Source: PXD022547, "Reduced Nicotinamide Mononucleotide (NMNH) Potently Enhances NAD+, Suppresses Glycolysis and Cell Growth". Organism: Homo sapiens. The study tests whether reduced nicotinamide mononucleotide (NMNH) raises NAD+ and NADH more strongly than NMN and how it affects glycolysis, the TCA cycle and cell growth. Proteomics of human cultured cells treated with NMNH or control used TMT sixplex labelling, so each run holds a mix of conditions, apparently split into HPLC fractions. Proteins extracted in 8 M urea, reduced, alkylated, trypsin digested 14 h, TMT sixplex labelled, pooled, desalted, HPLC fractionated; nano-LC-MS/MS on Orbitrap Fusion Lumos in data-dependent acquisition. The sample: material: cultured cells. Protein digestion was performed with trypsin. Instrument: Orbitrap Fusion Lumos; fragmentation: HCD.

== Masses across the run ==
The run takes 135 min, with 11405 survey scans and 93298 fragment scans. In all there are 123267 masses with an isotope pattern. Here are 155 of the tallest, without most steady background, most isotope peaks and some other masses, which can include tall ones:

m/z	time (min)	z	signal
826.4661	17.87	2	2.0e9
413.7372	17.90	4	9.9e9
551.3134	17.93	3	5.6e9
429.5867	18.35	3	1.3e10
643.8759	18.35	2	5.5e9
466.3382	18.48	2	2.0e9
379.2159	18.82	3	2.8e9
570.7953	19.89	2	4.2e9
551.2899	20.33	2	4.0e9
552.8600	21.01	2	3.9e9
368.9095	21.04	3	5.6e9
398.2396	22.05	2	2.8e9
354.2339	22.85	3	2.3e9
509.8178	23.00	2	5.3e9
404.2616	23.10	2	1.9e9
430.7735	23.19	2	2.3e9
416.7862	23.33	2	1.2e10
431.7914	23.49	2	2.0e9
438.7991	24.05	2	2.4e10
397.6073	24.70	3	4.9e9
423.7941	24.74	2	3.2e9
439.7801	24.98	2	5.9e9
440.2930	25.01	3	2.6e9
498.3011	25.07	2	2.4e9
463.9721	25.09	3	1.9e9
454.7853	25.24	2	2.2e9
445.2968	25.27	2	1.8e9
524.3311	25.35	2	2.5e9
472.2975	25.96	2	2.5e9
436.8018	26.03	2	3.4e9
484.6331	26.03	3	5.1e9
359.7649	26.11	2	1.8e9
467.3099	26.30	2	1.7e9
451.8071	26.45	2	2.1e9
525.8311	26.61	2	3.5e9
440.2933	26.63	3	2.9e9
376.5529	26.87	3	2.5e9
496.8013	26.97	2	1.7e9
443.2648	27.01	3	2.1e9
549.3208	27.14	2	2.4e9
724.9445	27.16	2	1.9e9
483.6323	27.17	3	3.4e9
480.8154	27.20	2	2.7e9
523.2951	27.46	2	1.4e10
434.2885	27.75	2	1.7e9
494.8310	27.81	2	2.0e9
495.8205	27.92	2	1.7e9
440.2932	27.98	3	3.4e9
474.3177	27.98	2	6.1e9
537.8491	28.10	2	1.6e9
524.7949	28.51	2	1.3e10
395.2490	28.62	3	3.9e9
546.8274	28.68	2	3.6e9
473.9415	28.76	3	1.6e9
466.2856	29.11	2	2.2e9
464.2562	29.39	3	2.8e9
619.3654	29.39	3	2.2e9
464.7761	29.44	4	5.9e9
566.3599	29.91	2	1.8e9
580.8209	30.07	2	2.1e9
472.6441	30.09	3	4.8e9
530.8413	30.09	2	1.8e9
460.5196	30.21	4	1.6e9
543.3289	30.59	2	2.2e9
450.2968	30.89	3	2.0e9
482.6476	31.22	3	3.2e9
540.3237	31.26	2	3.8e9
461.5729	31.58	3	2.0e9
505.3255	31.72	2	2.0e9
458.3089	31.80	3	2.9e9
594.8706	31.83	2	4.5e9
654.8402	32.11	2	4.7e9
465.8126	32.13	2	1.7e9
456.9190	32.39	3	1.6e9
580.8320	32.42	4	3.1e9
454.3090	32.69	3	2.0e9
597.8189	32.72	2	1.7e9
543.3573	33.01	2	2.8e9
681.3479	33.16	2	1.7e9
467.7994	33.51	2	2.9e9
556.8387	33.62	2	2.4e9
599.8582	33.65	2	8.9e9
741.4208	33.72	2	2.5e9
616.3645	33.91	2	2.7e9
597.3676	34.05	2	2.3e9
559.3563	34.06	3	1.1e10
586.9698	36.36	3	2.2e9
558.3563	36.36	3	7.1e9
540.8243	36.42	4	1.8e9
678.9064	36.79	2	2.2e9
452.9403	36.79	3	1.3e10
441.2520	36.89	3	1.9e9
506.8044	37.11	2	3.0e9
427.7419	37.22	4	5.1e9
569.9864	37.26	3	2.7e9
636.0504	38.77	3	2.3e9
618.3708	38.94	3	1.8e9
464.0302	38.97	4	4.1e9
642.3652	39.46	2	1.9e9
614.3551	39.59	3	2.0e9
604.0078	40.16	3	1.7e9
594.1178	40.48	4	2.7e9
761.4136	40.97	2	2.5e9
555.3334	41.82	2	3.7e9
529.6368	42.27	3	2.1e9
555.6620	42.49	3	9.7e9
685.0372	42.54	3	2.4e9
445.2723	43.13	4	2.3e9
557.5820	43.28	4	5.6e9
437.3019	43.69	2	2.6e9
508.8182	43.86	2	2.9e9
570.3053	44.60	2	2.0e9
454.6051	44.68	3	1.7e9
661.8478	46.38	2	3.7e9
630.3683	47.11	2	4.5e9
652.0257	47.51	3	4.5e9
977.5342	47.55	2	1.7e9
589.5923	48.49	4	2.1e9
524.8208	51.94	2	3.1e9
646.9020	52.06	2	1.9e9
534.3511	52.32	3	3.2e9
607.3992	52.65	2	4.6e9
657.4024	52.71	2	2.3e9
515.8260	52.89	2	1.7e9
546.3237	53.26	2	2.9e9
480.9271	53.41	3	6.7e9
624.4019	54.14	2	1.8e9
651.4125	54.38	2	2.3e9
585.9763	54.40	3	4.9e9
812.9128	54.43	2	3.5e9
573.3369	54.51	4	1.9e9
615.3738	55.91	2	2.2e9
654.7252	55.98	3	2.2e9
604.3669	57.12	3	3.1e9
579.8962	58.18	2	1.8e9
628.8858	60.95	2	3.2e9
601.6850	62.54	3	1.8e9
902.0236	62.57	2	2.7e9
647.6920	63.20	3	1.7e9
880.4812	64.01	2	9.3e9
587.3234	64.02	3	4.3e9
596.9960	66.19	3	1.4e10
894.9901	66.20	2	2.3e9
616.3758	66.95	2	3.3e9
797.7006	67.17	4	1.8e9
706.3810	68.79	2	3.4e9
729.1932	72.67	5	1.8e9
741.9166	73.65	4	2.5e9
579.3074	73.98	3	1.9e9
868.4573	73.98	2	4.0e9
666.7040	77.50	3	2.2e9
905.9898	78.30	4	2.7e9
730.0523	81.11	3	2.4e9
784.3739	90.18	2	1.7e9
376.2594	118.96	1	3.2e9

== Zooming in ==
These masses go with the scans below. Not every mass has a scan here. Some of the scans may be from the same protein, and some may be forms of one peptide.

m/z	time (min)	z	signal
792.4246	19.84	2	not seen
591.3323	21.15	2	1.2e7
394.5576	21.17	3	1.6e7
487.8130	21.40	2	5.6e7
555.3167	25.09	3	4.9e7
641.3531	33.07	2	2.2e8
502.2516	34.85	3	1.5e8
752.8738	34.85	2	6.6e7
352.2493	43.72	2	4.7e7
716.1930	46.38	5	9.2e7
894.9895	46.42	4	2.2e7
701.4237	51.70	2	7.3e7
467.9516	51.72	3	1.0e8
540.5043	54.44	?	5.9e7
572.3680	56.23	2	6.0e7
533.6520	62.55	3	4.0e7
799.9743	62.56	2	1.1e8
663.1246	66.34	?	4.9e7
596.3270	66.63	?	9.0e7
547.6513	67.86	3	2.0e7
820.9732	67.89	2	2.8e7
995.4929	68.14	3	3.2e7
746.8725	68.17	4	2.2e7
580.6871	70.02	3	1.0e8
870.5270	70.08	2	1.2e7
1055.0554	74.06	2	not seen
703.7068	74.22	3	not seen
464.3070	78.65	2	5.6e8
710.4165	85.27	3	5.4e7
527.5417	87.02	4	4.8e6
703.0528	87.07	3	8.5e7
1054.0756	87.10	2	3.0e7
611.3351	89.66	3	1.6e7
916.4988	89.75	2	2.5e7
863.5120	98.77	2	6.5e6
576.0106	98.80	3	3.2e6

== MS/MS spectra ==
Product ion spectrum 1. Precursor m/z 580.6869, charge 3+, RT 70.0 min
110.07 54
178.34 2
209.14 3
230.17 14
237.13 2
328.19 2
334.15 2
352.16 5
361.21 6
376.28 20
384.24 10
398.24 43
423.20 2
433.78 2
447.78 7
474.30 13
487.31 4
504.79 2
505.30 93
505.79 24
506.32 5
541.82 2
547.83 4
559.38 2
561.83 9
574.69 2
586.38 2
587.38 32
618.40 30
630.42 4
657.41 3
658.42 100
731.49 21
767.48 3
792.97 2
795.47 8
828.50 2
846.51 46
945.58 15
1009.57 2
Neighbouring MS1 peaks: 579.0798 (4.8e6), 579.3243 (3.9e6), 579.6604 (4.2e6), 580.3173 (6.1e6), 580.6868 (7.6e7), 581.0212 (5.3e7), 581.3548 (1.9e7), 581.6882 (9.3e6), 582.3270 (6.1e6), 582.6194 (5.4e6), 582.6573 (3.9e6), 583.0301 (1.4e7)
Peptide candidates:
* [TMT6plex]-MLLAHVDLIEK[TMT6plex]: 99%
Annotated peaks:
- 110.07: Imm-H
- 209.14: internal-HV-28
- 230.17: intact tag
- 237.13: internal-HV
- 328.19: internal-VDL
- 352.16: internal-HVD
- 361.21: b1
- 376.28: y1
- 398.24: b5(2+)
- 423.20: internal-AHVD
- 447.78: b6(2+)
- 474.30: b2
- 487.31: y2-18
- 541.82: y7(2+)
- 559.38: a3
- 561.83: b8(2+)
- 574.69: precursor-18(3+)
- 587.38: b3
- 618.40: y3
- 630.42: a4
- 658.42: b4
- 731.49: y4
- 767.48: a5
- 795.47: b5
- 828.50: y5-18
- 846.51: y5
- 945.58: y6
- 1009.57: b7

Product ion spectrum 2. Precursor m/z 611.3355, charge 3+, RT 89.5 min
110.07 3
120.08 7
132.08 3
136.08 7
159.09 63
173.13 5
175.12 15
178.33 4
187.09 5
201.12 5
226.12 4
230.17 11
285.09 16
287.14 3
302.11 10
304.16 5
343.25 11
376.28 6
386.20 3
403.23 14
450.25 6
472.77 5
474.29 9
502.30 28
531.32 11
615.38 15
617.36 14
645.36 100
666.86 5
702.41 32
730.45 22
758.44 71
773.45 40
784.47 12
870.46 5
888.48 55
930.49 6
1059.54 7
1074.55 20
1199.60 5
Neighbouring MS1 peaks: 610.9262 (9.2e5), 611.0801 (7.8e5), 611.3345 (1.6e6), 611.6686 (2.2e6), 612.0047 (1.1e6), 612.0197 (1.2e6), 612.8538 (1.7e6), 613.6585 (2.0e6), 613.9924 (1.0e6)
Peptide candidates:
* [TMT6plex]-IMGNIWDASLVVER: 99%
Annotated peaks:
- 159.09: Imm-W
- 173.13: internal-SL-28
- 175.12: y1
- 201.12: internal-SL
- 230.17: intact tag
- 287.14: y2-17
- 302.11: internal-WD
- 304.16: y2
- 343.25: b1
- 386.20: y3-17
- 403.23: y3
- 474.29: b2
- 502.30: y4
- 531.32: b3
- 615.38: y5
- 617.36: a4
- 645.36: b4
- 702.41: y6
- 730.45: a5
- 758.44: b5
- 773.45: y7
- 870.46: y8-18
- 888.48: y8
- 1059.54: b7
- 1074.55: y9
- 1199.60: b9-18

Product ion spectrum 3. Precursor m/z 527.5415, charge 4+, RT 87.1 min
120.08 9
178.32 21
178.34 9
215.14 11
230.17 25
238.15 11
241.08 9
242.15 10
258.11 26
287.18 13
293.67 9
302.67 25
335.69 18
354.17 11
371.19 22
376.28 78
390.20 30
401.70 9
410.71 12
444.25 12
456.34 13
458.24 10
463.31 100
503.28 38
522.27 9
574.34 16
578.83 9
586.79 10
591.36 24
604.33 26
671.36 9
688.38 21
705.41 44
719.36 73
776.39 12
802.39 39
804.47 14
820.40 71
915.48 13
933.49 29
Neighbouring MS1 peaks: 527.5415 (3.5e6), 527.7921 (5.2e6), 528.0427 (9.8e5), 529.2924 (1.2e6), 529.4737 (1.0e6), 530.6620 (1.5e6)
Peptide candidates:
* [TMT6plex]-C[Carbamidomethyl]ITDTLQELVNQSK[TMT6plex]: 99%
Annotated peaks:
- 215.14: internal-IT
- 230.17: intact tag
- 242.15: internal-LQ
- 258.11: internal-QE
- 287.18: y3-18(2+)
- 371.19: internal-LQE
- 376.28: y1
- 390.20: b1
- 463.31: y2
- 503.28: b2
- 574.34: y3-17
- 578.83: y8-18(2+)
- 591.36: y3
- 604.33: b3
- 688.38: y4-17
- 705.41: y4
- 719.36: b4
- 802.39: b5-18
- 804.47: y5
- 820.40: b5
- 915.48: b6-18
- 933.49: b6

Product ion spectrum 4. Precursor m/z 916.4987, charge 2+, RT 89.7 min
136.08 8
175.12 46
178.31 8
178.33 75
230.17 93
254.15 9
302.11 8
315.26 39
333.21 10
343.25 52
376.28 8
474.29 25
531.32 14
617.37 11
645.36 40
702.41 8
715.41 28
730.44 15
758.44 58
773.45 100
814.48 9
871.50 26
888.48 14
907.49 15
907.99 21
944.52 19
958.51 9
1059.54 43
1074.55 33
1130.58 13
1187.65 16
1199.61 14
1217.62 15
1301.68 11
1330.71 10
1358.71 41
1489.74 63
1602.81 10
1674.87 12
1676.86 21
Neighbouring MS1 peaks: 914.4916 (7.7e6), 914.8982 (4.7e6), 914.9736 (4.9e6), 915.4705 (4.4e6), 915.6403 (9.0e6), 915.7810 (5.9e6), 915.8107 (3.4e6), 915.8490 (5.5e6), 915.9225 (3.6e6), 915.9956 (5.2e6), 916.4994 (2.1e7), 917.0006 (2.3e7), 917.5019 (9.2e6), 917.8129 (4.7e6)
Same neutral mass as scan 2, at another charge and at about the same time. Shared peaks include scan 2's b4, b5, b7, y1, y6, y7, y8 and y9.
Peptide candidates:
* [TMT6plex]-IMGNIWDASLVVER: 99%
Annotated peaks:
- 175.12: y1
- 230.17: intact tag
- 302.11: internal-WD
- 315.26: a1
- 343.25: b1
- 474.29: b2
- 531.32: b3
- 617.37: a4
- 645.36: b4
- 702.41: y6
- 758.44: b5
- 773.45: y7
- 888.48: y8
- 907.49: precursor-18(2+)
- 907.99: precursor-17(2+)
- 944.52: b6
- 1059.54: b7
- 1074.55: y9
- 1130.58: b8
- 1187.65: y10
- 1199.61: b9-18
- 1217.62: b9
- 1301.68: y11
- 1358.71: y12
- 1489.74: y13

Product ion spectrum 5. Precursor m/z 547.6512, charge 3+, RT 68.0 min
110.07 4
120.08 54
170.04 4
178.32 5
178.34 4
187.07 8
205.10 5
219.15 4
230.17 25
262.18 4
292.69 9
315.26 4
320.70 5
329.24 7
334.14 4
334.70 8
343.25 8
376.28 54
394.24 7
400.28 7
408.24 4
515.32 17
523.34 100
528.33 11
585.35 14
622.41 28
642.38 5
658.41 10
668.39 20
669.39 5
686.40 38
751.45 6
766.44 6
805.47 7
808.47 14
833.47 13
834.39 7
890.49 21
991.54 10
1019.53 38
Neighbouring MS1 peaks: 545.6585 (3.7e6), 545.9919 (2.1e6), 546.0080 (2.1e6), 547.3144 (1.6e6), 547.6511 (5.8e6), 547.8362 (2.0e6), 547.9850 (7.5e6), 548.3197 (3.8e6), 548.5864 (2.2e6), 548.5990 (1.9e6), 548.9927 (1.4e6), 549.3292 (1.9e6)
Peptide candidates:
* [TMT6plex]-IGQGTFGEVFK[TMT6plex]: 99%
Annotated peaks:
- 120.08: Imm-F
- 187.07: internal-GE
- 205.10: internal-FG
- 230.17: intact tag
- 262.18: y2(2+)
- 315.26: a1
- 334.14: internal-FGE
- 343.25: b1
- 376.28: y1
- 400.28: b2
- 523.34: y2
- 528.33: b3
- 585.35: b4
- 622.41: y3
- 658.41: a5
- 668.39: b5-18
- 686.40: b5
- 751.45: y4
- 805.47: a6
- 808.47: y5
- 833.47: b6
- 890.49: b7
- 991.54: a8
- 1019.53: b8

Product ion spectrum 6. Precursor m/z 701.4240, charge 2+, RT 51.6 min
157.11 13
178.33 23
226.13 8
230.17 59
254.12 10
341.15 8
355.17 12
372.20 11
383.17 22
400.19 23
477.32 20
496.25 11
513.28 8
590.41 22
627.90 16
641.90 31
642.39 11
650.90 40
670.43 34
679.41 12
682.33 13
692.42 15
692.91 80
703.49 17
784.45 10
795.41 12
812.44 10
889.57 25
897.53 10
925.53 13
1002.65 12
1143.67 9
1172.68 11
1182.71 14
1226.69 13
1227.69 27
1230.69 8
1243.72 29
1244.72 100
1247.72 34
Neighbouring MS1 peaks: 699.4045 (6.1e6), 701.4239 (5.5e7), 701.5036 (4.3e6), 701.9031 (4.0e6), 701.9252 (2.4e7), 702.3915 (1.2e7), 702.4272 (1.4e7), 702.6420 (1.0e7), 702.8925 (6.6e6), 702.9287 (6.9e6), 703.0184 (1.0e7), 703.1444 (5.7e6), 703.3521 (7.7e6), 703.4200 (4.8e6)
Peptide candidates:
* RNEIWLLK[TMT6plex]T: 99%
Annotated peaks:
- 230.17: intact tag
- 254.12: b2-17
- 372.20: a3
- 383.17: b3-17
- 400.19: b3
- 477.32: y2
- 496.25: b4-17
- 513.28: b4
- 590.41: y3
- 641.90: b8(2+)
- 682.33: b5-17
- 692.42: precursor-18(2+)
- 692.91: precursor-17(2+)
- 703.49: y4
- 784.45: a6
- 795.41: b6-17
- 812.44: b6
- 889.57: y5
- 897.53: a7
- 925.53: b7
- 1002.65: y6

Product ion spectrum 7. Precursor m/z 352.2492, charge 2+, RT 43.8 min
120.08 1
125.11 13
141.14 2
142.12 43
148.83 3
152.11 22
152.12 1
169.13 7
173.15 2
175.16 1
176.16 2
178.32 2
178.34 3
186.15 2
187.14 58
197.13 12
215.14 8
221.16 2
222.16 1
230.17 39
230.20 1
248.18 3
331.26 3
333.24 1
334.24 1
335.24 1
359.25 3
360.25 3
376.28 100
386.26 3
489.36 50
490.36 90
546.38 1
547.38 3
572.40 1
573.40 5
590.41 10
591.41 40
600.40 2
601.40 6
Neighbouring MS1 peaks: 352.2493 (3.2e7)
Peptide candidates: no reliable match

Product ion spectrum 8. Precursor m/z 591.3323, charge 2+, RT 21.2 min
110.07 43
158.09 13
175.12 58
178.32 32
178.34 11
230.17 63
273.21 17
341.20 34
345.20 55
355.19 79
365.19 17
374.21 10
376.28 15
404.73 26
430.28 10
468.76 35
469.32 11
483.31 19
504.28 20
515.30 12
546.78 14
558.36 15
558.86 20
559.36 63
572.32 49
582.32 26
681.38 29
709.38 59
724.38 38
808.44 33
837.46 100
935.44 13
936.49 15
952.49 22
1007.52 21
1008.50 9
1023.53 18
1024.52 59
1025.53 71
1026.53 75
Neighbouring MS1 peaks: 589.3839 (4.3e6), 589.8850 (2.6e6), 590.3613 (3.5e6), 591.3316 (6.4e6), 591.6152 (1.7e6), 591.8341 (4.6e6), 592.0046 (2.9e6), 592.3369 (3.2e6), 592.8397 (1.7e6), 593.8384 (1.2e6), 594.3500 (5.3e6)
Peptide candidates:
* [TMT6plex]-DLGGHVQAR: 99%
Annotated peaks:
- 110.07: Imm-H
- 158.09: y1-17
- 175.12: y1
- 230.17: intact tag
- 345.20: b1
- 355.19: b5(2+)
- 365.19: internal-HVQ
- 374.21: y3
- 404.73: b6(2+)
- 430.28: a2
- 468.76: b7(2+)
- 504.28: b8(2+)
- 515.30: b3
- 572.32: b4
- 582.32: precursor-18(2+)
- 681.38: a5
- 709.38: b5
- 724.38: y7
- 808.44: b6
- 837.46: y8

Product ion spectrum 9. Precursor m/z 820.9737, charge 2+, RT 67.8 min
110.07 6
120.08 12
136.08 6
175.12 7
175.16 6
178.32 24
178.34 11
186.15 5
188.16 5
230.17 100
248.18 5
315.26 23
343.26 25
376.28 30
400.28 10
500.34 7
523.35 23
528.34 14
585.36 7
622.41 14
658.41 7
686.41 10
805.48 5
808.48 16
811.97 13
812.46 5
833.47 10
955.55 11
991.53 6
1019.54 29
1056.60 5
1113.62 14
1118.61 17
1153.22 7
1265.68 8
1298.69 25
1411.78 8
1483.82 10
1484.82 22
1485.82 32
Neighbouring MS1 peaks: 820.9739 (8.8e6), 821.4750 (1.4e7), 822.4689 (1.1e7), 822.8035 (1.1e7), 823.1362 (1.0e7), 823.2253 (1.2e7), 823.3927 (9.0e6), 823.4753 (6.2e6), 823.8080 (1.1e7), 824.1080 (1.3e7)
The same neutral mass as scan 5, at another charge and at about the same time. Shared peaks include scan 5's b4, b5, b6, b8, y1, y2, y3 and y5.
Peptide candidates:
* [TMT6plex]-IGQGTFGEVFK[TMT6plex]: 99%
Annotated peaks:
- 120.08: Imm-F
- 230.17: intact tag
- 315.26: a1
- 343.26: b1
- 376.28: y1
- 400.28: b2
- 500.34: a3
- 523.35: y2
- 528.34: b3
- 585.36: b4
- 622.41: y3
- 658.41: a5
- 686.41: b5
- 805.48: a6
- 808.48: y5
- 811.97: precursor-18(2+)
- 812.46: precursor-17(2+)
- 833.47: b6
- 955.55: y6
- 1019.54: b8
- 1056.60: y7
- 1113.62: y8
- 1118.61: b9
- 1265.68: b10
- 1298.69: y10

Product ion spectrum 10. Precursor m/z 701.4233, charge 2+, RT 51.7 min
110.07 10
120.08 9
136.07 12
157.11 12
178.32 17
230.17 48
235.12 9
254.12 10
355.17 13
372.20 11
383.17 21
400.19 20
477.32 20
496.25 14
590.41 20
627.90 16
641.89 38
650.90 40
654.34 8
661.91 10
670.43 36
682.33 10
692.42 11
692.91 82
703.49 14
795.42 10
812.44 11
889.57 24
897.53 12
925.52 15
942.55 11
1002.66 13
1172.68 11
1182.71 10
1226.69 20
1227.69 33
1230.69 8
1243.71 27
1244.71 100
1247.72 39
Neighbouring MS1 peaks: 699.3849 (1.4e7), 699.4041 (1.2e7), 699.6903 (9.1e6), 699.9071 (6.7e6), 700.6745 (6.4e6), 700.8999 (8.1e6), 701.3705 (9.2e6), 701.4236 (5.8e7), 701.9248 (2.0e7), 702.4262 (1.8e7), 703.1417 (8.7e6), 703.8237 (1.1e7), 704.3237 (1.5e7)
The same precursor as scan 6 and at about the same time. The peaks in common include that scan's b6, b7, b8(2+), y2, y3, y4, y5 and y6.
Peptide candidates:
* RNEIWLLK[TMT6plex]T: 99%
Annotated peaks:
- 230.17: intact tag
- 254.12: b2-17
- 372.20: a3
- 383.17: b3-17
- 400.19: b3
- 477.32: y2
- 496.25: b4-17
- 590.41: y3
- 641.89: b8(2+)
- 682.33: b5-17
- 692.42: precursor-18(2+)
- 692.91: precursor-17(2+)
- 703.49: y4
- 795.42: b6-17
- 812.44: b6
- 889.57: y5
- 897.53: a7
- 925.52: b7
- 1002.66: y6

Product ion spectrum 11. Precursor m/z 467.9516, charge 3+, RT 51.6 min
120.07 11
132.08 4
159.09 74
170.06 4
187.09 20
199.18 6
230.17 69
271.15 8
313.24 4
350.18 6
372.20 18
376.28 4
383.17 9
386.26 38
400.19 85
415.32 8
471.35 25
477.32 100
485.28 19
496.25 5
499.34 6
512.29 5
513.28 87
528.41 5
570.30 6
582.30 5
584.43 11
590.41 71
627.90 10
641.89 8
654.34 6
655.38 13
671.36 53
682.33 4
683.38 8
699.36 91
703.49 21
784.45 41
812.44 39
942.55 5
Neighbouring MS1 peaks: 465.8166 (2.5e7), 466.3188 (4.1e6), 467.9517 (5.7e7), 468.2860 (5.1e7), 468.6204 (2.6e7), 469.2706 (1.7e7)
Same neutral mass as scan 6, in a different charge state and at about the same time. Recurring here: that scan's b3, b4, b6, b8(2+), y2, y3 and y4.
Peptide candidates:
* RNEIWLLK[TMT6plex]T: 99%
Annotated peaks:
- 120.07: y1
- 159.09: Imm-W
- 230.17: intact tag
- 271.15: b2
- 350.18: b5(2+)
- 372.20: a3
- 383.17: b3-17
- 400.19: b3
- 471.35: internal-LK[TMT6plex]
- 477.32: y2
- 485.28: a4
- 496.25: b4-17
- 513.28: b4
- 584.43: internal-LLK[TMT6plex]
- 590.41: y3
- 641.89: b8(2+)
- 671.36: a5
- 682.33: b5-17
- 699.36: b5
- 703.49: y4
- 784.45: a6
- 812.44: b6

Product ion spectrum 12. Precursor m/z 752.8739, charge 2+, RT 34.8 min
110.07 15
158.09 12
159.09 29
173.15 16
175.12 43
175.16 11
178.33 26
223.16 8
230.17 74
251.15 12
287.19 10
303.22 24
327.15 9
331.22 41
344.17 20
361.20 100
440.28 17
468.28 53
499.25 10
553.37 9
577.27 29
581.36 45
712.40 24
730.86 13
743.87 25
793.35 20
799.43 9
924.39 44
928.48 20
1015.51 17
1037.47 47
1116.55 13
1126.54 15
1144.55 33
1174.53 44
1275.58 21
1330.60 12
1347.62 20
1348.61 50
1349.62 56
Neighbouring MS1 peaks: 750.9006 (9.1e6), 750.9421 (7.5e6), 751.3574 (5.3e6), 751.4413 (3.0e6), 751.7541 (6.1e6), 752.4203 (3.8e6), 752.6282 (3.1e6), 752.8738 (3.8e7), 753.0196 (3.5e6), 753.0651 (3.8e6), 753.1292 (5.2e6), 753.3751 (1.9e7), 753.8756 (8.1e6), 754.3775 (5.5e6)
Peptide candidates:
* [TMT6plex]-THLMSESEWR: 99%
Annotated peaks:
- 110.07: Imm-H
- 158.09: y1-17
- 159.09: Imm-W
- 175.12: y1
- 223.16: internal-HL-28
- 230.17: intact tag
- 251.15: internal-HL
- 303.22: a1
- 331.22: b1
- 344.17: y2-17
- 361.20: y2
- 440.28: a2
- 468.28: b2
- 499.25: b7-18(2+)
- 553.37: a3
- 577.27: y4
- 581.36: b3
- 712.40: b4
- 743.87: precursor-18(2+)
- 793.35: y6
- 799.43: b5
- 924.39: y7
- 928.48: b6
- 1015.51: b7
- 1037.47: y8
- 1116.55: a8
- 1126.54: b8-18
- 1144.55: b8
- 1174.53: y9

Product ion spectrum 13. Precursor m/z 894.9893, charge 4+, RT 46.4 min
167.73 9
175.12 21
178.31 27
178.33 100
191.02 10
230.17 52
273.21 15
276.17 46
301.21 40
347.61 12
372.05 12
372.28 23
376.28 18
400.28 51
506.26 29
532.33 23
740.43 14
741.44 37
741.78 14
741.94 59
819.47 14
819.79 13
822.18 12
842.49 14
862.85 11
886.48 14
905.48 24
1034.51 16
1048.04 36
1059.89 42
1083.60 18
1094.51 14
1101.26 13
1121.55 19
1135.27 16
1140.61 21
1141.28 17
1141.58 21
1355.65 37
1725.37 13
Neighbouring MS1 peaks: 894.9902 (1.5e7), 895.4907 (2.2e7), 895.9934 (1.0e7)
Peptide candidates:
* [TMT6plex]-AVPLNASK[TMT6plex]QDGPMPK[TMT6plex]PHSVSLNDTETR: 90%
Annotated peaks:
- 175.12: y1
- 230.17: intact tag
- 273.21: a1
- 276.17: y2
- 301.21: b1
- 372.28: a2
- 400.28: b2
- 506.26: y4
- 741.44: b15(3+)
- 741.94: b10(2+)
- 819.47: b17(3+)
- 905.48: y14(2+)
- 1034.51: y9
- 1048.04: y17(2+)
- 1059.89: y25(3+)
- 1101.26: b25(3+)
- 1121.55: y10
- 1355.65: y12

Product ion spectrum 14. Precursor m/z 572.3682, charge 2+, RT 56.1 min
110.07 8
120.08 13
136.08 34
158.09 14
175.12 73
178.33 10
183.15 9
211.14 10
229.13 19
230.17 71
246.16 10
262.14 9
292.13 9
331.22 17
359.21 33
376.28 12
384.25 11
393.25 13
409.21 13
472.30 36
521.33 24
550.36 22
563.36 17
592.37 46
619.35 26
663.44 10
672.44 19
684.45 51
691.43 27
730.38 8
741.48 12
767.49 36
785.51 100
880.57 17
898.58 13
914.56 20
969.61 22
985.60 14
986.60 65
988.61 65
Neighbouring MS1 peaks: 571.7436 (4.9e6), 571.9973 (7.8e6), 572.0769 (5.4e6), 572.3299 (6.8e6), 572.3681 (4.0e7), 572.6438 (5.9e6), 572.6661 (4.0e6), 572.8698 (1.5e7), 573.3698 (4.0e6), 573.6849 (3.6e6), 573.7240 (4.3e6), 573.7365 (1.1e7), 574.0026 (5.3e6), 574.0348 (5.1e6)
Peptide candidates:
* [TMT6plex]-ELVITIAR: 99%
Annotated peaks:
- 158.09: y1-17
- 175.12: y1
- 229.13: y2-17
- 230.17: intact tag
- 246.16: y2
- 331.22: a1
- 359.21: b1
- 472.30: b2
- 563.36: precursor-18(2+)
- 672.44: y6
- 684.45: b4
- 767.49: b5-18
- 880.57: b6-18
- 898.58: b6
- 969.61: b7

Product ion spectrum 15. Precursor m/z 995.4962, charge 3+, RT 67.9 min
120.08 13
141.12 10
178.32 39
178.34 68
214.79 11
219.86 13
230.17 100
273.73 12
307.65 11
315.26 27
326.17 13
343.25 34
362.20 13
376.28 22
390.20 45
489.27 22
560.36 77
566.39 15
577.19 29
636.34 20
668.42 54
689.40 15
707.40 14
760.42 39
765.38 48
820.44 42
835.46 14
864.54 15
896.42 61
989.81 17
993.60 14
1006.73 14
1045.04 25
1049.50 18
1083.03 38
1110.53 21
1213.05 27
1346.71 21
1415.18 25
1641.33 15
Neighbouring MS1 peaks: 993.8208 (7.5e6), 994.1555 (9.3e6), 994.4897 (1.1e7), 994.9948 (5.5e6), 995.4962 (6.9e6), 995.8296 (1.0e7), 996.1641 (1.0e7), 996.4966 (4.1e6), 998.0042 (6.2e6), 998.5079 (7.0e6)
Peptide candidates:
* [TMT6plex]-C[Carbamidomethyl]VFEMPNENDK[TMT6plex]LNDMEPSK[TMT6plex]: 99%
Annotated peaks:
- 120.08: Imm-F
- 230.17: intact tag
- 362.20: a1
- 376.28: y1
- 390.20: b1
- 489.27: b2
- 560.36: y3
- 636.34: b3
- 689.40: y4
- 760.42: y9(2+)
- 765.38: b4
- 820.44: y5
- 896.42: b5
- 989.81: precursor-17(3+)
- 1045.04: y14(2+)
- 1049.50: y7
- 1083.03: b14(2+)
- 1213.05: b16(2+)

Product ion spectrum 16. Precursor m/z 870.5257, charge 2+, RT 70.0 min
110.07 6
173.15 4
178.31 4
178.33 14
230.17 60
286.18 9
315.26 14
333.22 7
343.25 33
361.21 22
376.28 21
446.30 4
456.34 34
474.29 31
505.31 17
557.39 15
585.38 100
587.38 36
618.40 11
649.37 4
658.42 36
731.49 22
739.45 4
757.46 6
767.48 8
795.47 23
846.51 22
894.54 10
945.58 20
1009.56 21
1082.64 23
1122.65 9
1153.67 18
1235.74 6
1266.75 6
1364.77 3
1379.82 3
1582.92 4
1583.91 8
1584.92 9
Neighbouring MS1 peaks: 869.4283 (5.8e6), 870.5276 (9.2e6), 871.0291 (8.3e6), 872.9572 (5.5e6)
The same neutral mass as scan 1, in a different charge state and at about the same time. Recurring here: that scan's b4, b5, b7, y1, y3, y4, y5 and y6.
Peptide candidates:
* [TMT6plex]-MLLAHVDLIEK[TMT6plex]: 99%
Annotated peaks:
- 110.07: Imm-H
- 230.17: intact tag
- 333.22: a1
- 361.21: b1
- 376.28: y1
- 446.30: a2
- 474.29: b2
- 587.38: b3
- 618.40: y3
- 658.42: b4
- 731.49: y4
- 767.48: a5
- 795.47: b5
- 846.51: y5
- 894.54: b6
- 945.58: y6
- 1009.56: b7
- 1082.64: y7
- 1122.65: b8
- 1153.67: y8
- 1235.74: b9
- 1266.75: y9
- 1364.77: b10

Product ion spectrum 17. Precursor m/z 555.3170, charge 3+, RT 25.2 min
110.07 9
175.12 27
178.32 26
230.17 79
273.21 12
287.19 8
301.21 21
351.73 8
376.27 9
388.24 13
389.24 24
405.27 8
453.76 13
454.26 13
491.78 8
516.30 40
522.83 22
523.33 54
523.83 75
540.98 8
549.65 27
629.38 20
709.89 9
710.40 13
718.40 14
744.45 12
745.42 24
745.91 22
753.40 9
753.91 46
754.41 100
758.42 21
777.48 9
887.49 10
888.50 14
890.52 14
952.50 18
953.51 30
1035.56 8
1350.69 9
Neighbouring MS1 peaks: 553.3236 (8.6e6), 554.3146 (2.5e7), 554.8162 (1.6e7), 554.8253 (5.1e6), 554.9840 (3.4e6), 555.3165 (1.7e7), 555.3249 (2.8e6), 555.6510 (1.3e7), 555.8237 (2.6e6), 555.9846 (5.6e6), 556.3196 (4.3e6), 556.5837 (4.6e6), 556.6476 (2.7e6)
Peptide candidates:
* [TMT6plex]-GTQLEESSK[TMT6plex]AR: 99%
Annotated peaks:
- 175.12: y1
- 230.17: intact tag
- 287.19: b1
- 388.24: b2
- 389.24: y5(2+)
- 453.76: y6(2+)
- 454.26: y6(2+) 13C
- 516.30: b3
- 549.65: precursor-17(3+)
- 629.38: b4
- 709.89: b9(2+)
- 710.40: b9(2+) 13C
- 745.42: b10(2+)
- 758.42: b5
- 777.48: y5
- 888.50: y6-18
- 1035.56: y7

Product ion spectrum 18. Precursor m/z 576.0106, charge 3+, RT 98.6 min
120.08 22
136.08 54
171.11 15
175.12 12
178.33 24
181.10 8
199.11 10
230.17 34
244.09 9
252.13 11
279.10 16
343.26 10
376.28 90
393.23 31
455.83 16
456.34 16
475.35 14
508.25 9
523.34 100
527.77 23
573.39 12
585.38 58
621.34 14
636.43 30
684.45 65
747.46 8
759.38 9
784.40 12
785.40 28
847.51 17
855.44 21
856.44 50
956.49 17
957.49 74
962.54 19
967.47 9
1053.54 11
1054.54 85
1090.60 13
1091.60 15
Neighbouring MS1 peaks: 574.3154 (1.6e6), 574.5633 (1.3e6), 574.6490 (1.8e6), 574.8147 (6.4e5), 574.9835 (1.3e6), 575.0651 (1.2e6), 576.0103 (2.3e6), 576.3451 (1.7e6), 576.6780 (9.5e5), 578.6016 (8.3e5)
Peptide candidates:
* [TMT6plex]-LLEVYDQLFK[TMT6plex]: 99%
Annotated peaks:
- 120.08: Imm-F
- 136.08: Imm-Y
- 230.17: intact tag
- 244.09: internal-DQ
- 279.10: internal-YD
- 343.26: b1
- 376.28: y1
- 456.34: b2
- 523.34: y2
- 585.38: b3
- 636.43: y3
- 684.45: b4
- 747.46: y4-17
- 847.51: b5
- 962.54: b6
- 1090.60: b7
- 1091.60: b7 13C

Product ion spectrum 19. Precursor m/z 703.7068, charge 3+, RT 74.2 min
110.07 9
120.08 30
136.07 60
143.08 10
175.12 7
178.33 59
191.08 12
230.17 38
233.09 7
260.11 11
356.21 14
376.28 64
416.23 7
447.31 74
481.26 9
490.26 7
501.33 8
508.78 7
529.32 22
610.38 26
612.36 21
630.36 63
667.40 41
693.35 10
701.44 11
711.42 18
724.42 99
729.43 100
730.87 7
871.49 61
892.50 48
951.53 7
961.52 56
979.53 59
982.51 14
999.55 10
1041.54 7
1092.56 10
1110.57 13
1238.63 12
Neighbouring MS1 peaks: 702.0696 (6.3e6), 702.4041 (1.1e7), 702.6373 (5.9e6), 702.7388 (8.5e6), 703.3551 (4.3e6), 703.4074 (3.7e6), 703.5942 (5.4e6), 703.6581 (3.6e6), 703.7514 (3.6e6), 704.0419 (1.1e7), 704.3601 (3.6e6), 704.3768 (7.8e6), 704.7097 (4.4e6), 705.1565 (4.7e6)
Peptide candidates:
* [TMT6plex]-EGITVYSMQFGGYAK[TMT6plex]: 99%
Annotated peaks:
- 120.08: Imm-F
- 136.07: Imm-Y
- 230.17: intact tag
- 260.11: internal-MQ
- 376.28: y1
- 416.23: b2
- 447.31: y2
- 501.33: a3
- 529.32: b3
- 610.38: y3
- 612.36: b4-18
- 630.36: b4
- 667.40: y4
- 701.44: a5
- 711.42: b5-18
- 724.42: y5
- 729.43: b5
- 871.49: y6
- 892.50: b6
- 951.53: a7
- 961.52: b7-18
- 979.53: b7
- 982.51: y7-17
- 999.55: y7
- 1092.56: b8-18
- 1110.57: b8
- 1238.63: b9

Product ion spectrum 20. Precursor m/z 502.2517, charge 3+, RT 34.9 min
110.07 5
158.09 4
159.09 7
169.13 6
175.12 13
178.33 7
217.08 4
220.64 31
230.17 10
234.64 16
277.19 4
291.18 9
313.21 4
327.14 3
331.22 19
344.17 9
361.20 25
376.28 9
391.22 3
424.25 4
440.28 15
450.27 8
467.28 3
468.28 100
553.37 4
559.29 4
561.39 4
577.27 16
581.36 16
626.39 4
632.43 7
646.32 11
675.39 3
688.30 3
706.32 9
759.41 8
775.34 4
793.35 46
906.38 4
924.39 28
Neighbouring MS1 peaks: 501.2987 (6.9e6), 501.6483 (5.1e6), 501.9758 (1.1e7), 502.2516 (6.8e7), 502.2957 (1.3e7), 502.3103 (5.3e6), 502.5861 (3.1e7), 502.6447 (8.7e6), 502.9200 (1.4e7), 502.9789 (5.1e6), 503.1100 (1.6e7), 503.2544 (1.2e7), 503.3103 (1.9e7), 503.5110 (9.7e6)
The same neutral mass as scan 12, in a different charge state and at about the same time. The peaks in common include scan 12's b1, b2, b3, y1, y2, y4, y6 and y7.
Peptide candidates:
* [TMT6plex]-THLMSESEWR: 99%
Annotated peaks:
- 110.07: Imm-H
- 158.09: y1-17
- 159.09: Imm-W
- 175.12: y1
- 217.08: internal-SE
- 230.17: intact tag
- 234.64: b2(2+)
- 291.18: b3(2+)
- 331.22: b1
- 344.17: y2-17
- 361.20: y2
- 391.22: b5-18(2+)
- 440.28: a2
- 450.27: b2-18
- 468.28: b2
- 553.37: a3
- 577.27: y4
- 581.36: b3
- 688.30: y5-18
- 706.32: y5
- 775.34: y6-18
- 793.35: y6
- 906.38: y7-18
- 924.39: y7

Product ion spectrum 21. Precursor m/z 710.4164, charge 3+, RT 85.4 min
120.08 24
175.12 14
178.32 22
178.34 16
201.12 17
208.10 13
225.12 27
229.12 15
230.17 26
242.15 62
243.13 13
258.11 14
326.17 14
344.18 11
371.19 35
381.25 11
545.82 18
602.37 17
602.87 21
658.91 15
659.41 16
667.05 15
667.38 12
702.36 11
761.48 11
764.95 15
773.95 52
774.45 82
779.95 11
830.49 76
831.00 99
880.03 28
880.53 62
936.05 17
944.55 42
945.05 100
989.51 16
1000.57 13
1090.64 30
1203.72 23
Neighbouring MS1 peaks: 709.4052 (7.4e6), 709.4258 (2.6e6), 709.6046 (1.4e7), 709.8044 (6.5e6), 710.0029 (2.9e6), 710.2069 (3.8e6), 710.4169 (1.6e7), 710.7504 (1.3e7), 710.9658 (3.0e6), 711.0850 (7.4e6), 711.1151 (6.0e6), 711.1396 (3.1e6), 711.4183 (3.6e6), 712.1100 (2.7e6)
Peptide candidates:
* LQEVIETLLSLEK[TMT6plex]QTR: 99%
Annotated peaks:
- 175.12: y1
- 201.12: internal-LS
- 225.12: b2-17
- 229.12: internal-EV
- 230.17: intact tag
- 242.15: b2
- 243.13: internal-IE
- 258.11: internal-QE
- 326.17: internal-IET-18
- 344.18: internal-IET
- 371.19: b3
- 381.25: y4(2+)
- 545.82: y7(2+)
- 602.37: y8(2+)
- 602.87: y8(2+) 13C
- 658.91: y9(2+)
- 659.41: y9(2+) 13C
- 761.48: y4
- 764.95: y11-18(2+)
- 773.95: y11(2+)
- 774.45: y11(2+) 13C
- 830.49: y12(2+)
- 831.00: y12(2+) 13C
- 880.03: y13(2+)
- 944.55: y14(2+)
- 1090.64: y7
- 1203.72: y8

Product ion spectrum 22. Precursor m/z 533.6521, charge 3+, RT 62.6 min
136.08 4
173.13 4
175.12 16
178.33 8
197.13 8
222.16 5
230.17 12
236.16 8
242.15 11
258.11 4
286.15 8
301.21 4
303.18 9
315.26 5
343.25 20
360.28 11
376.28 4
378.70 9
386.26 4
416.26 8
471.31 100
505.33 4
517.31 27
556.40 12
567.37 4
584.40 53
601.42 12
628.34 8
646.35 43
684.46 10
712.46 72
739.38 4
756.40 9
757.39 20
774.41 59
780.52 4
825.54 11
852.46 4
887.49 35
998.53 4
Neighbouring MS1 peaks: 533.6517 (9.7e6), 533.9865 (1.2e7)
Peptide candidates:
* [TMT6plex]-IQLQIQETLQR: 99%
Annotated peaks:
- 175.12: y1
- 230.17: intact tag
- 242.15: internal-QL
- 258.11: internal-QE
- 286.15: y2-17
- 303.18: y2
- 315.26: a1
- 343.25: b1
- 378.70: y6-18(2+)
- 416.26: y3
- 471.31: b2
- 517.31: y4
- 556.40: a3
- 567.37: b3-17
- 584.40: b3
- 628.34: y5-18
- 646.35: y5
- 684.46: a4
- 712.46: b4
- 756.40: y6-18
- 757.39: y6-17
- 774.41: y6
- 825.54: b5
- 887.49: y7
- 998.53: y8-17

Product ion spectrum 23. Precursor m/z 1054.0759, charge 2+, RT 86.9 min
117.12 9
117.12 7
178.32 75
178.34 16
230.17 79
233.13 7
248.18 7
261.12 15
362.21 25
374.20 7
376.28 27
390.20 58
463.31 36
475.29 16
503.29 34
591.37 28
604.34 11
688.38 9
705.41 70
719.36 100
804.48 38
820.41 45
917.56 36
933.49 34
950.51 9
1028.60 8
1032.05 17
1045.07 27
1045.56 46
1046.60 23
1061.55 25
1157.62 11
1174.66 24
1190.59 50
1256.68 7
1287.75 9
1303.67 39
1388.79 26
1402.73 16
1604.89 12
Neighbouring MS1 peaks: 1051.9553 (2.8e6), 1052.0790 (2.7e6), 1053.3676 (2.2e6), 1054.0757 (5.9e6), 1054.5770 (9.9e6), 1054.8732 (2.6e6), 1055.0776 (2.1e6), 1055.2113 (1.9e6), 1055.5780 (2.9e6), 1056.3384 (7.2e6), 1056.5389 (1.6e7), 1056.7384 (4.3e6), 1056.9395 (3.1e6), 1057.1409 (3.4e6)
Same neutral mass as scan 3, at another charge and at about the same time. The peaks in common include that scan's b4, b5, b6, y1, y2, y3, y4 and y5.
Peptide candidates:
* [TMT6plex]-C[Carbamidomethyl]ITDTLQELVNQSK[TMT6plex]: 99%
Annotated peaks:
- 230.17: intact tag
- 362.21: a1
- 376.28: y1
- 390.20: b1
- 463.31: y2
- 475.29: a2
- 503.29: b2
- 591.37: y3
- 604.34: b3
- 688.38: y4-17
- 705.41: y4
- 719.36: b4
- 804.48: y5
- 820.41: b5
- 917.56: y6
- 933.49: b6
- 1045.07: precursor-18(2+)
- 1045.56: precursor-17(2+)
- 1046.60: y7
- 1061.55: b7
- 1174.66: y8
- 1190.59: b8
- 1287.75: y9
- 1303.67: b9
- 1388.79: y10

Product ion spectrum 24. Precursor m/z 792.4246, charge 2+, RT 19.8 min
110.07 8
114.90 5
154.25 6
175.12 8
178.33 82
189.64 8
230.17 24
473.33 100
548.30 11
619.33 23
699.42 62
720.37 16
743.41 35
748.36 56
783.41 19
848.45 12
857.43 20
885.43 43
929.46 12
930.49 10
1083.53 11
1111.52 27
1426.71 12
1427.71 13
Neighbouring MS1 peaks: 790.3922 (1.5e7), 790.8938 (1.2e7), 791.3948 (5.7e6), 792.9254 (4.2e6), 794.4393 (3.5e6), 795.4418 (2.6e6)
Peptide candidates:
* [TMT6plex]-SSSGAEHPEPK[TMT6plex]: 99%
Annotated peaks:
- 110.07: Imm-H
- 230.17: intact tag
- 473.33: y2
- 619.33: b5
- 699.42: y4
- 720.37: a6
- 748.36: b6
- 783.41: precursor-18(2+)
- 857.43: a7
- 885.43: b7
- 1083.53: a9
- 1111.52: b9

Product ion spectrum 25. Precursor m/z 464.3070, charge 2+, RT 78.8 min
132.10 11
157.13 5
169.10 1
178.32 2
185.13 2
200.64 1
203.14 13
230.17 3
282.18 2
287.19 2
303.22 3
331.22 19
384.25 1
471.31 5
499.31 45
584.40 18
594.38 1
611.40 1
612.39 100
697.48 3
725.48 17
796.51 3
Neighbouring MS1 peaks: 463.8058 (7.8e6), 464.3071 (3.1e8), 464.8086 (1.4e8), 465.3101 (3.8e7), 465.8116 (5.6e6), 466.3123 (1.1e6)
Peptide candidates: unidentified

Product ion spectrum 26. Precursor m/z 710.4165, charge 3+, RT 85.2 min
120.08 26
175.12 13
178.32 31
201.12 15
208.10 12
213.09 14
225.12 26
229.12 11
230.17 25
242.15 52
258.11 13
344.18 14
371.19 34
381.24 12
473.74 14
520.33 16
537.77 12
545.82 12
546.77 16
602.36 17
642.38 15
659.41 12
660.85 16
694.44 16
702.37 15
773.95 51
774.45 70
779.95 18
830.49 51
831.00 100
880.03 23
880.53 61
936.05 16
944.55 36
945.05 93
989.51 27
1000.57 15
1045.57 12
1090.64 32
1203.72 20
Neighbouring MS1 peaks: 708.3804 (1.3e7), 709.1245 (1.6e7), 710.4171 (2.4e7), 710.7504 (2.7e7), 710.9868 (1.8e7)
Same precursor as scan 21 and at about the same time. The peaks in common include that scan's y7, y7(2+), y8, y8(2+), y11(2+), y12(2+), y13(2+) and y14(2+).
Peptide candidates:
* LQEVIETLLSLEK[TMT6plex]QTR: 99%
Annotated peaks:
- 175.12: y1
- 225.12: b2-17
- 230.17: intact tag
- 242.15: b2
- 344.18: internal-IET
- 371.19: b3
- 381.24: y4(2+)
- 545.82: y7(2+)
- 602.36: y8(2+)
- 773.95: y11(2+)
- 774.45: y11(2+) 13C
- 830.49: y12(2+)
- 831.00: y12(2+) 13C
- 880.03: y13(2+)
- 944.55: y14(2+)
- 1090.64: y7
- 1203.72: y8

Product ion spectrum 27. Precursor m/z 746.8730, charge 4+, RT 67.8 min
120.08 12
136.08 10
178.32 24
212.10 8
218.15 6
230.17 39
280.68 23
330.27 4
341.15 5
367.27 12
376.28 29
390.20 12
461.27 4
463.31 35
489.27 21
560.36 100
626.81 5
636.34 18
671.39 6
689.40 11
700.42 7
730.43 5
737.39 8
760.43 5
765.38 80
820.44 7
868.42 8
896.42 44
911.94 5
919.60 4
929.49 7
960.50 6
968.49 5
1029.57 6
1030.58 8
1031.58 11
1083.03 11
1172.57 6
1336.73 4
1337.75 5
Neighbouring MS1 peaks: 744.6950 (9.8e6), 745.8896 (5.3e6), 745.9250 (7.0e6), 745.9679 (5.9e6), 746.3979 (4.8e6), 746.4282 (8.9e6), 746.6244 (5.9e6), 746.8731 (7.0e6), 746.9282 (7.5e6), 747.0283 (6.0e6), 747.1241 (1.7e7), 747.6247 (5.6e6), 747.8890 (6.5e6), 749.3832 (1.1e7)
Same neutral mass as scan 15, at another charge and at about the same time. Recurring here: that scan's b4, b5, b14(2+), y1, y3, y4, y5 and y9(2+).
Peptide candidates:
* [TMT6plex]-C[Carbamidomethyl]VFEMPNENDK[TMT6plex]LNDMEPSK[TMT6plex]: 99%
Annotated peaks:
- 120.08: Imm-F
- 212.10: internal-PN
- 230.17: intact tag
- 280.68: y3(2+)
- 341.15: internal-PNE
- 376.28: y1
- 390.20: b1
- 461.27: a2
- 463.31: y2
- 489.27: b2
- 560.36: y3
- 636.34: b3
- 671.39: y4-18
- 689.40: y4
- 700.42: internal-NDK[TMT6plex]L
- 737.39: a4
- 760.43: y9(2+)
- 765.38: b4
- 820.44: y5
- 868.42: a5
- 896.42: b5
- 911.94: b11(2+)
- 968.49: b12(2+)
- 1083.03: b14(2+)

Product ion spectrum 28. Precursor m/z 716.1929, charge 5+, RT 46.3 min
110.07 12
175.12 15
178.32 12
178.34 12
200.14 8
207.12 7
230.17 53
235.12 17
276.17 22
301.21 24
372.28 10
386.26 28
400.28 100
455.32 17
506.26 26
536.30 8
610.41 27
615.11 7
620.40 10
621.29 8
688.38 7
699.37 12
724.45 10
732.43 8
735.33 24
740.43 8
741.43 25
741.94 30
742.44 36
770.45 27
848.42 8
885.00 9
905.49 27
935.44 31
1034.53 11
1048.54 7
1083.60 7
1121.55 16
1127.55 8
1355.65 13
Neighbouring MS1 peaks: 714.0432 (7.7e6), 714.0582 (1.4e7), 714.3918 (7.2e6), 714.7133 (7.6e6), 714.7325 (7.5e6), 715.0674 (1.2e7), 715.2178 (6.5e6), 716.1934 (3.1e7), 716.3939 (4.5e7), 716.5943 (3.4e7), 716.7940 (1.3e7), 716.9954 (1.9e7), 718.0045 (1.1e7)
Same neutral mass as scan 13, at another charge and at about the same time. The peaks in common include scan 13's b10(2+), b15(3+), y1, y2, y4, y10, y12 and y14(2+).
Peptide candidates:
* [TMT6plex]-AVPLNASK[TMT6plex]QDGPMPK[TMT6plex]PHSVSLNDTETR: 99%
Annotated peaks:
- 110.07: Imm-H
- 175.12: y1
- 207.12: internal-PH-28
- 230.17: intact tag
- 235.12: internal-PH
- 276.17: y2
- 301.21: b1
- 372.28: a2
- 400.28: b2
- 455.32: internal-PK[TMT6plex]
- 506.26: y4
- 610.41: b4
- 620.40: b8(2+)
- 621.29: y5
- 688.38: internal-SK[TMT6plex]QD
- 724.45: b5
- 735.33: y6
- 741.43: b15(3+)
- 741.94: b10(2+)
- 742.44: b10(2+) 13C
- 770.45: b11(2+)
- 848.42: y7
- 905.49: y14(2+)
- 935.44: y8
- 1121.55: y10
- 1355.65: y12

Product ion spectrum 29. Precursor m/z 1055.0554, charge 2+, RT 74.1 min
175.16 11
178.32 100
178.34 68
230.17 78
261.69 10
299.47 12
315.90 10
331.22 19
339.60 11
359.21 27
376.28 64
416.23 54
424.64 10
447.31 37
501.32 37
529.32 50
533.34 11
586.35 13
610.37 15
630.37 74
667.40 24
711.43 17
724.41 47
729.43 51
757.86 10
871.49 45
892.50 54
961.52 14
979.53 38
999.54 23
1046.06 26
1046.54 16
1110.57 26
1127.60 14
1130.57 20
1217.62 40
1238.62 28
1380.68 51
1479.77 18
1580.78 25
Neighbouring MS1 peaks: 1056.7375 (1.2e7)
The same neutral mass as scan 19, in a different charge state and at about the same time. Shared peaks include that scan's b9, y1, y2, y3, y4, y5, y6 and y7.
Peptide candidates:
* [TMT6plex]-EGITVYSMQFGGYAK[TMT6plex]: 99%
Annotated peaks:
- 230.17: intact tag
- 331.22: a1
- 359.21: b1
- 376.28: y1
- 416.23: b2
- 447.31: y2
- 501.32: a3
- 529.32: b3
- 610.37: y3
- 630.37: b4
- 667.40: y4
- 711.43: b5-18
- 724.41: y5
- 729.43: b5
- 871.49: y6
- 892.50: b6
- 961.52: b7-18
- 979.53: b7
- 999.54: y7
- 1046.06: precursor-18(2+)
- 1046.54: precursor-17(2+)
- 1110.57: b8
- 1130.57: y8
- 1217.62: y9
- 1238.62: b9
- 1380.68: y10
- 1580.78: y12

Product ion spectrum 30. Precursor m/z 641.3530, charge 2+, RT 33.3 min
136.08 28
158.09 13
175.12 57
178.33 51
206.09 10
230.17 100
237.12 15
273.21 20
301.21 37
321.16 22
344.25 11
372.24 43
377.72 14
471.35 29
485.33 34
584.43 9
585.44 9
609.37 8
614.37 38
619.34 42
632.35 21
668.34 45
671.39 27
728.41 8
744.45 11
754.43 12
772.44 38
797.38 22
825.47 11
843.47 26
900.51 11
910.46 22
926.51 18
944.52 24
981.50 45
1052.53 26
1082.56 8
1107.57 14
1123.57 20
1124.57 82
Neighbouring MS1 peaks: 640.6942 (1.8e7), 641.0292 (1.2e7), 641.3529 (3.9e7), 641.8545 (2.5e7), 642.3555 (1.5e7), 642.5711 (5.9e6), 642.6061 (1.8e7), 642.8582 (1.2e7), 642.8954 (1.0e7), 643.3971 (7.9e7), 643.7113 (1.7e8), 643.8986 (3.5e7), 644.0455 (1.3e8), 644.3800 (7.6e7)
Peptide candidates:
* [TMT6plex]-AALEGTATYR: 99%
Annotated peaks:
- 136.08: Imm-Y
- 158.09: y1-17
- 175.12: y1
- 230.17: intact tag
- 273.21: a1
- 301.21: b1
- 321.16: y2-17
- 344.25: a2
- 372.24: b2
- 485.33: b3
- 614.37: b4
- 632.35: precursor-18(2+)
- 668.34: y6
- 671.39: b5
- 744.45: a6
- 754.43: b6-18
- 772.44: b6
- 797.38: y7
- 825.47: b7-18
- 843.47: b7
- 910.46: y8
- 926.51: b8-18
- 944.52: b8
- 981.50: y9

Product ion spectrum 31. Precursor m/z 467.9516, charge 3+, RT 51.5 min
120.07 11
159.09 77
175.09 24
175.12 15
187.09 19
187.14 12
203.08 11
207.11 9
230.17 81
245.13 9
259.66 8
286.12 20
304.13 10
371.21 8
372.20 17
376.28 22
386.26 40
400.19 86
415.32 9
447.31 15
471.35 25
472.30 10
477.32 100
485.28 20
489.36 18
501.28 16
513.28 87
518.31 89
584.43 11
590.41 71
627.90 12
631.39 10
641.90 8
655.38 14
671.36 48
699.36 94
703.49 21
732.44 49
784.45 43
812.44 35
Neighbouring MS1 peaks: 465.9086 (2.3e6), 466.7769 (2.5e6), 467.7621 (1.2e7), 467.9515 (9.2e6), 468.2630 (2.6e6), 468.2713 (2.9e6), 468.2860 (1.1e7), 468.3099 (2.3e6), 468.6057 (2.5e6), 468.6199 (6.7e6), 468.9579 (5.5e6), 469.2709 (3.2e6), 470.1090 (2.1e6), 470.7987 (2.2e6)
Same precursor as scan 11 and at about the same time. Recurring here: scan 11's b4, b5, b6, b8(2+), y1, y2, y3 and y4.
Peptide candidates:
* RNEIWLLK[TMT6plex]T: 99%
Annotated peaks:
- 120.07: y1
- 159.09: Imm-W
- 230.17: intact tag
- 372.20: a3
- 400.19: b3
- 471.35: internal-LK[TMT6plex]
- 477.32: y2
- 485.28: a4
- 513.28: b4
- 584.43: internal-LLK[TMT6plex]
- 590.41: y3
- 641.90: b8(2+)
- 671.36: a5
- 699.36: b5
- 703.49: y4
- 784.45: a6
- 812.44: b6

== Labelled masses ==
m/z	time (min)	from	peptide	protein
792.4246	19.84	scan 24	[TMT6plex]-SSSGAEHPEPK[TMT6plex]	RAPH1
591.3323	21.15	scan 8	[TMT6plex]-DLGGHVQAR	SAR1B
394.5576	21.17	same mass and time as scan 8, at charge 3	[TMT6plex]-DLGGHVQAR	SAR1B
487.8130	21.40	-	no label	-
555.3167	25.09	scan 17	[TMT6plex]-GTQLEESSK[TMT6plex]AR	RAPH1
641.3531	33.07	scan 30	[TMT6plex]-AALEGTATYR	HEBP1
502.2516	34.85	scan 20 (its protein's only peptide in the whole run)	[TMT6plex]-THLMSESEWR	CKS1B (rests on one peptide)
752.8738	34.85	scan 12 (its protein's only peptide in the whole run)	[TMT6plex]-THLMSESEWR	CKS1B (rests on one peptide)
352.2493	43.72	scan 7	no label	-
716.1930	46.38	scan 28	[TMT6plex]-AVPLNASK[TMT6plex]QDGPMPK[TMT6plex]PHSVSLNDTETR	VAPA
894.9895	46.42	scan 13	[TMT6plex]-AVPLNASK[TMT6plex]QDGPMPK[TMT6plex]PHSVSLNDTETR	VAPA
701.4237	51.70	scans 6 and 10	RNEIWLLK[TMT6plex]T	HEBP1
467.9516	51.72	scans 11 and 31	RNEIWLLK[TMT6plex]T	HEBP1
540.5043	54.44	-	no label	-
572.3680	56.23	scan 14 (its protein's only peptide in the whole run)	[TMT6plex]-ELVITIAR	PIH1D1 (rests on one peptide)
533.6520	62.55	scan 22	[TMT6plex]-IQLQIQETLQR	NUP155
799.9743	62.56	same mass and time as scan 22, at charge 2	[TMT6plex]-IQLQIQETLQR	NUP155
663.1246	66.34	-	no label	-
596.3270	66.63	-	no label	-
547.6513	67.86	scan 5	[TMT6plex]-IGQGTFGEVFK[TMT6plex]	CDK9
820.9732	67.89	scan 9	[TMT6plex]-IGQGTFGEVFK[TMT6plex]	CDK9
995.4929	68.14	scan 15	[TMT6plex]-C[Carbamidomethyl]VFEMPNENDK[TMT6plex]LNDMEPSK[TMT6plex]	VAPA
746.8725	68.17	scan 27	[TMT6plex]-C[Carbamidomethyl]VFEMPNENDK[TMT6plex]LNDMEPSK[TMT6plex]	VAPA
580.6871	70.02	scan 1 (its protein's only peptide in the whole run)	[TMT6plex]-MLLAHVDLIEK[TMT6plex]	POLR2L (rests on one peptide)
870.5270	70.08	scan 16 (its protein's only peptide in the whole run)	[TMT6plex]-MLLAHVDLIEK[TMT6plex]	POLR2L (rests on one peptide)
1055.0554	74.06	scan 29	[TMT6plex]-EGITVYSMQFGGYAK[TMT6plex]	HEBP1
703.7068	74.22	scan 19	[TMT6plex]-EGITVYSMQFGGYAK[TMT6plex]	HEBP1
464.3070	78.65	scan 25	no label	-
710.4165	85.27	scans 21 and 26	LQEVIETLLSLEK[TMT6plex]QTR	PSMD12
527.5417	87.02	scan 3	[TMT6plex]-C[Carbamidomethyl]ITDTLQELVNQSK[TMT6plex]	NUP155
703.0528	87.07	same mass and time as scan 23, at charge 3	[TMT6plex]-C[Carbamidomethyl]ITDTLQELVNQSK[TMT6plex]	NUP155
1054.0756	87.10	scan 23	[TMT6plex]-C[Carbamidomethyl]ITDTLQELVNQSK[TMT6plex]	NUP155
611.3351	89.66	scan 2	[TMT6plex]-IMGNIWDASLVVER	NUP155
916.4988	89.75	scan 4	[TMT6plex]-IMGNIWDASLVVER	NUP155
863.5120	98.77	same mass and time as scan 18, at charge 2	[TMT6plex]-LLEVYDQLFK[TMT6plex]	NUP155
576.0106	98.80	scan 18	[TMT6plex]-LLEVYDQLFK[TMT6plex]	NUP155

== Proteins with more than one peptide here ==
- Scans 2, 3, 4, 18, 22 and 23: 4 peptides of Nuclear pore complex protein Nup155 (NUP155, O75694). These scans cover residues 673-686, 974-987, 1153-1163 and 1299-1308 of its 1391 residues.
- Scans 6, 10, 11, 19, 29, 30 and 31: 3 peptides of Heme-binding protein 1 (HEBP1, Q9NRV9). These scans cover residues 126-140, 153-162 and 181-189 of its 189 residues.
- Scans 13, 15, 27 and 28: 2 peptides of Vesicle-associated membrane protein-associated protein A (VAPA, Q9P0L0). These scans cover residues 128-173 of its 249 residues.
- Scans 17 and 24: 2 peptides of Ras-associated and pleckstrin homology domains-containing protein 1 (RAPH1, Q70E73). These scans cover residues 584-594 and 983-993 of its 1250 residues.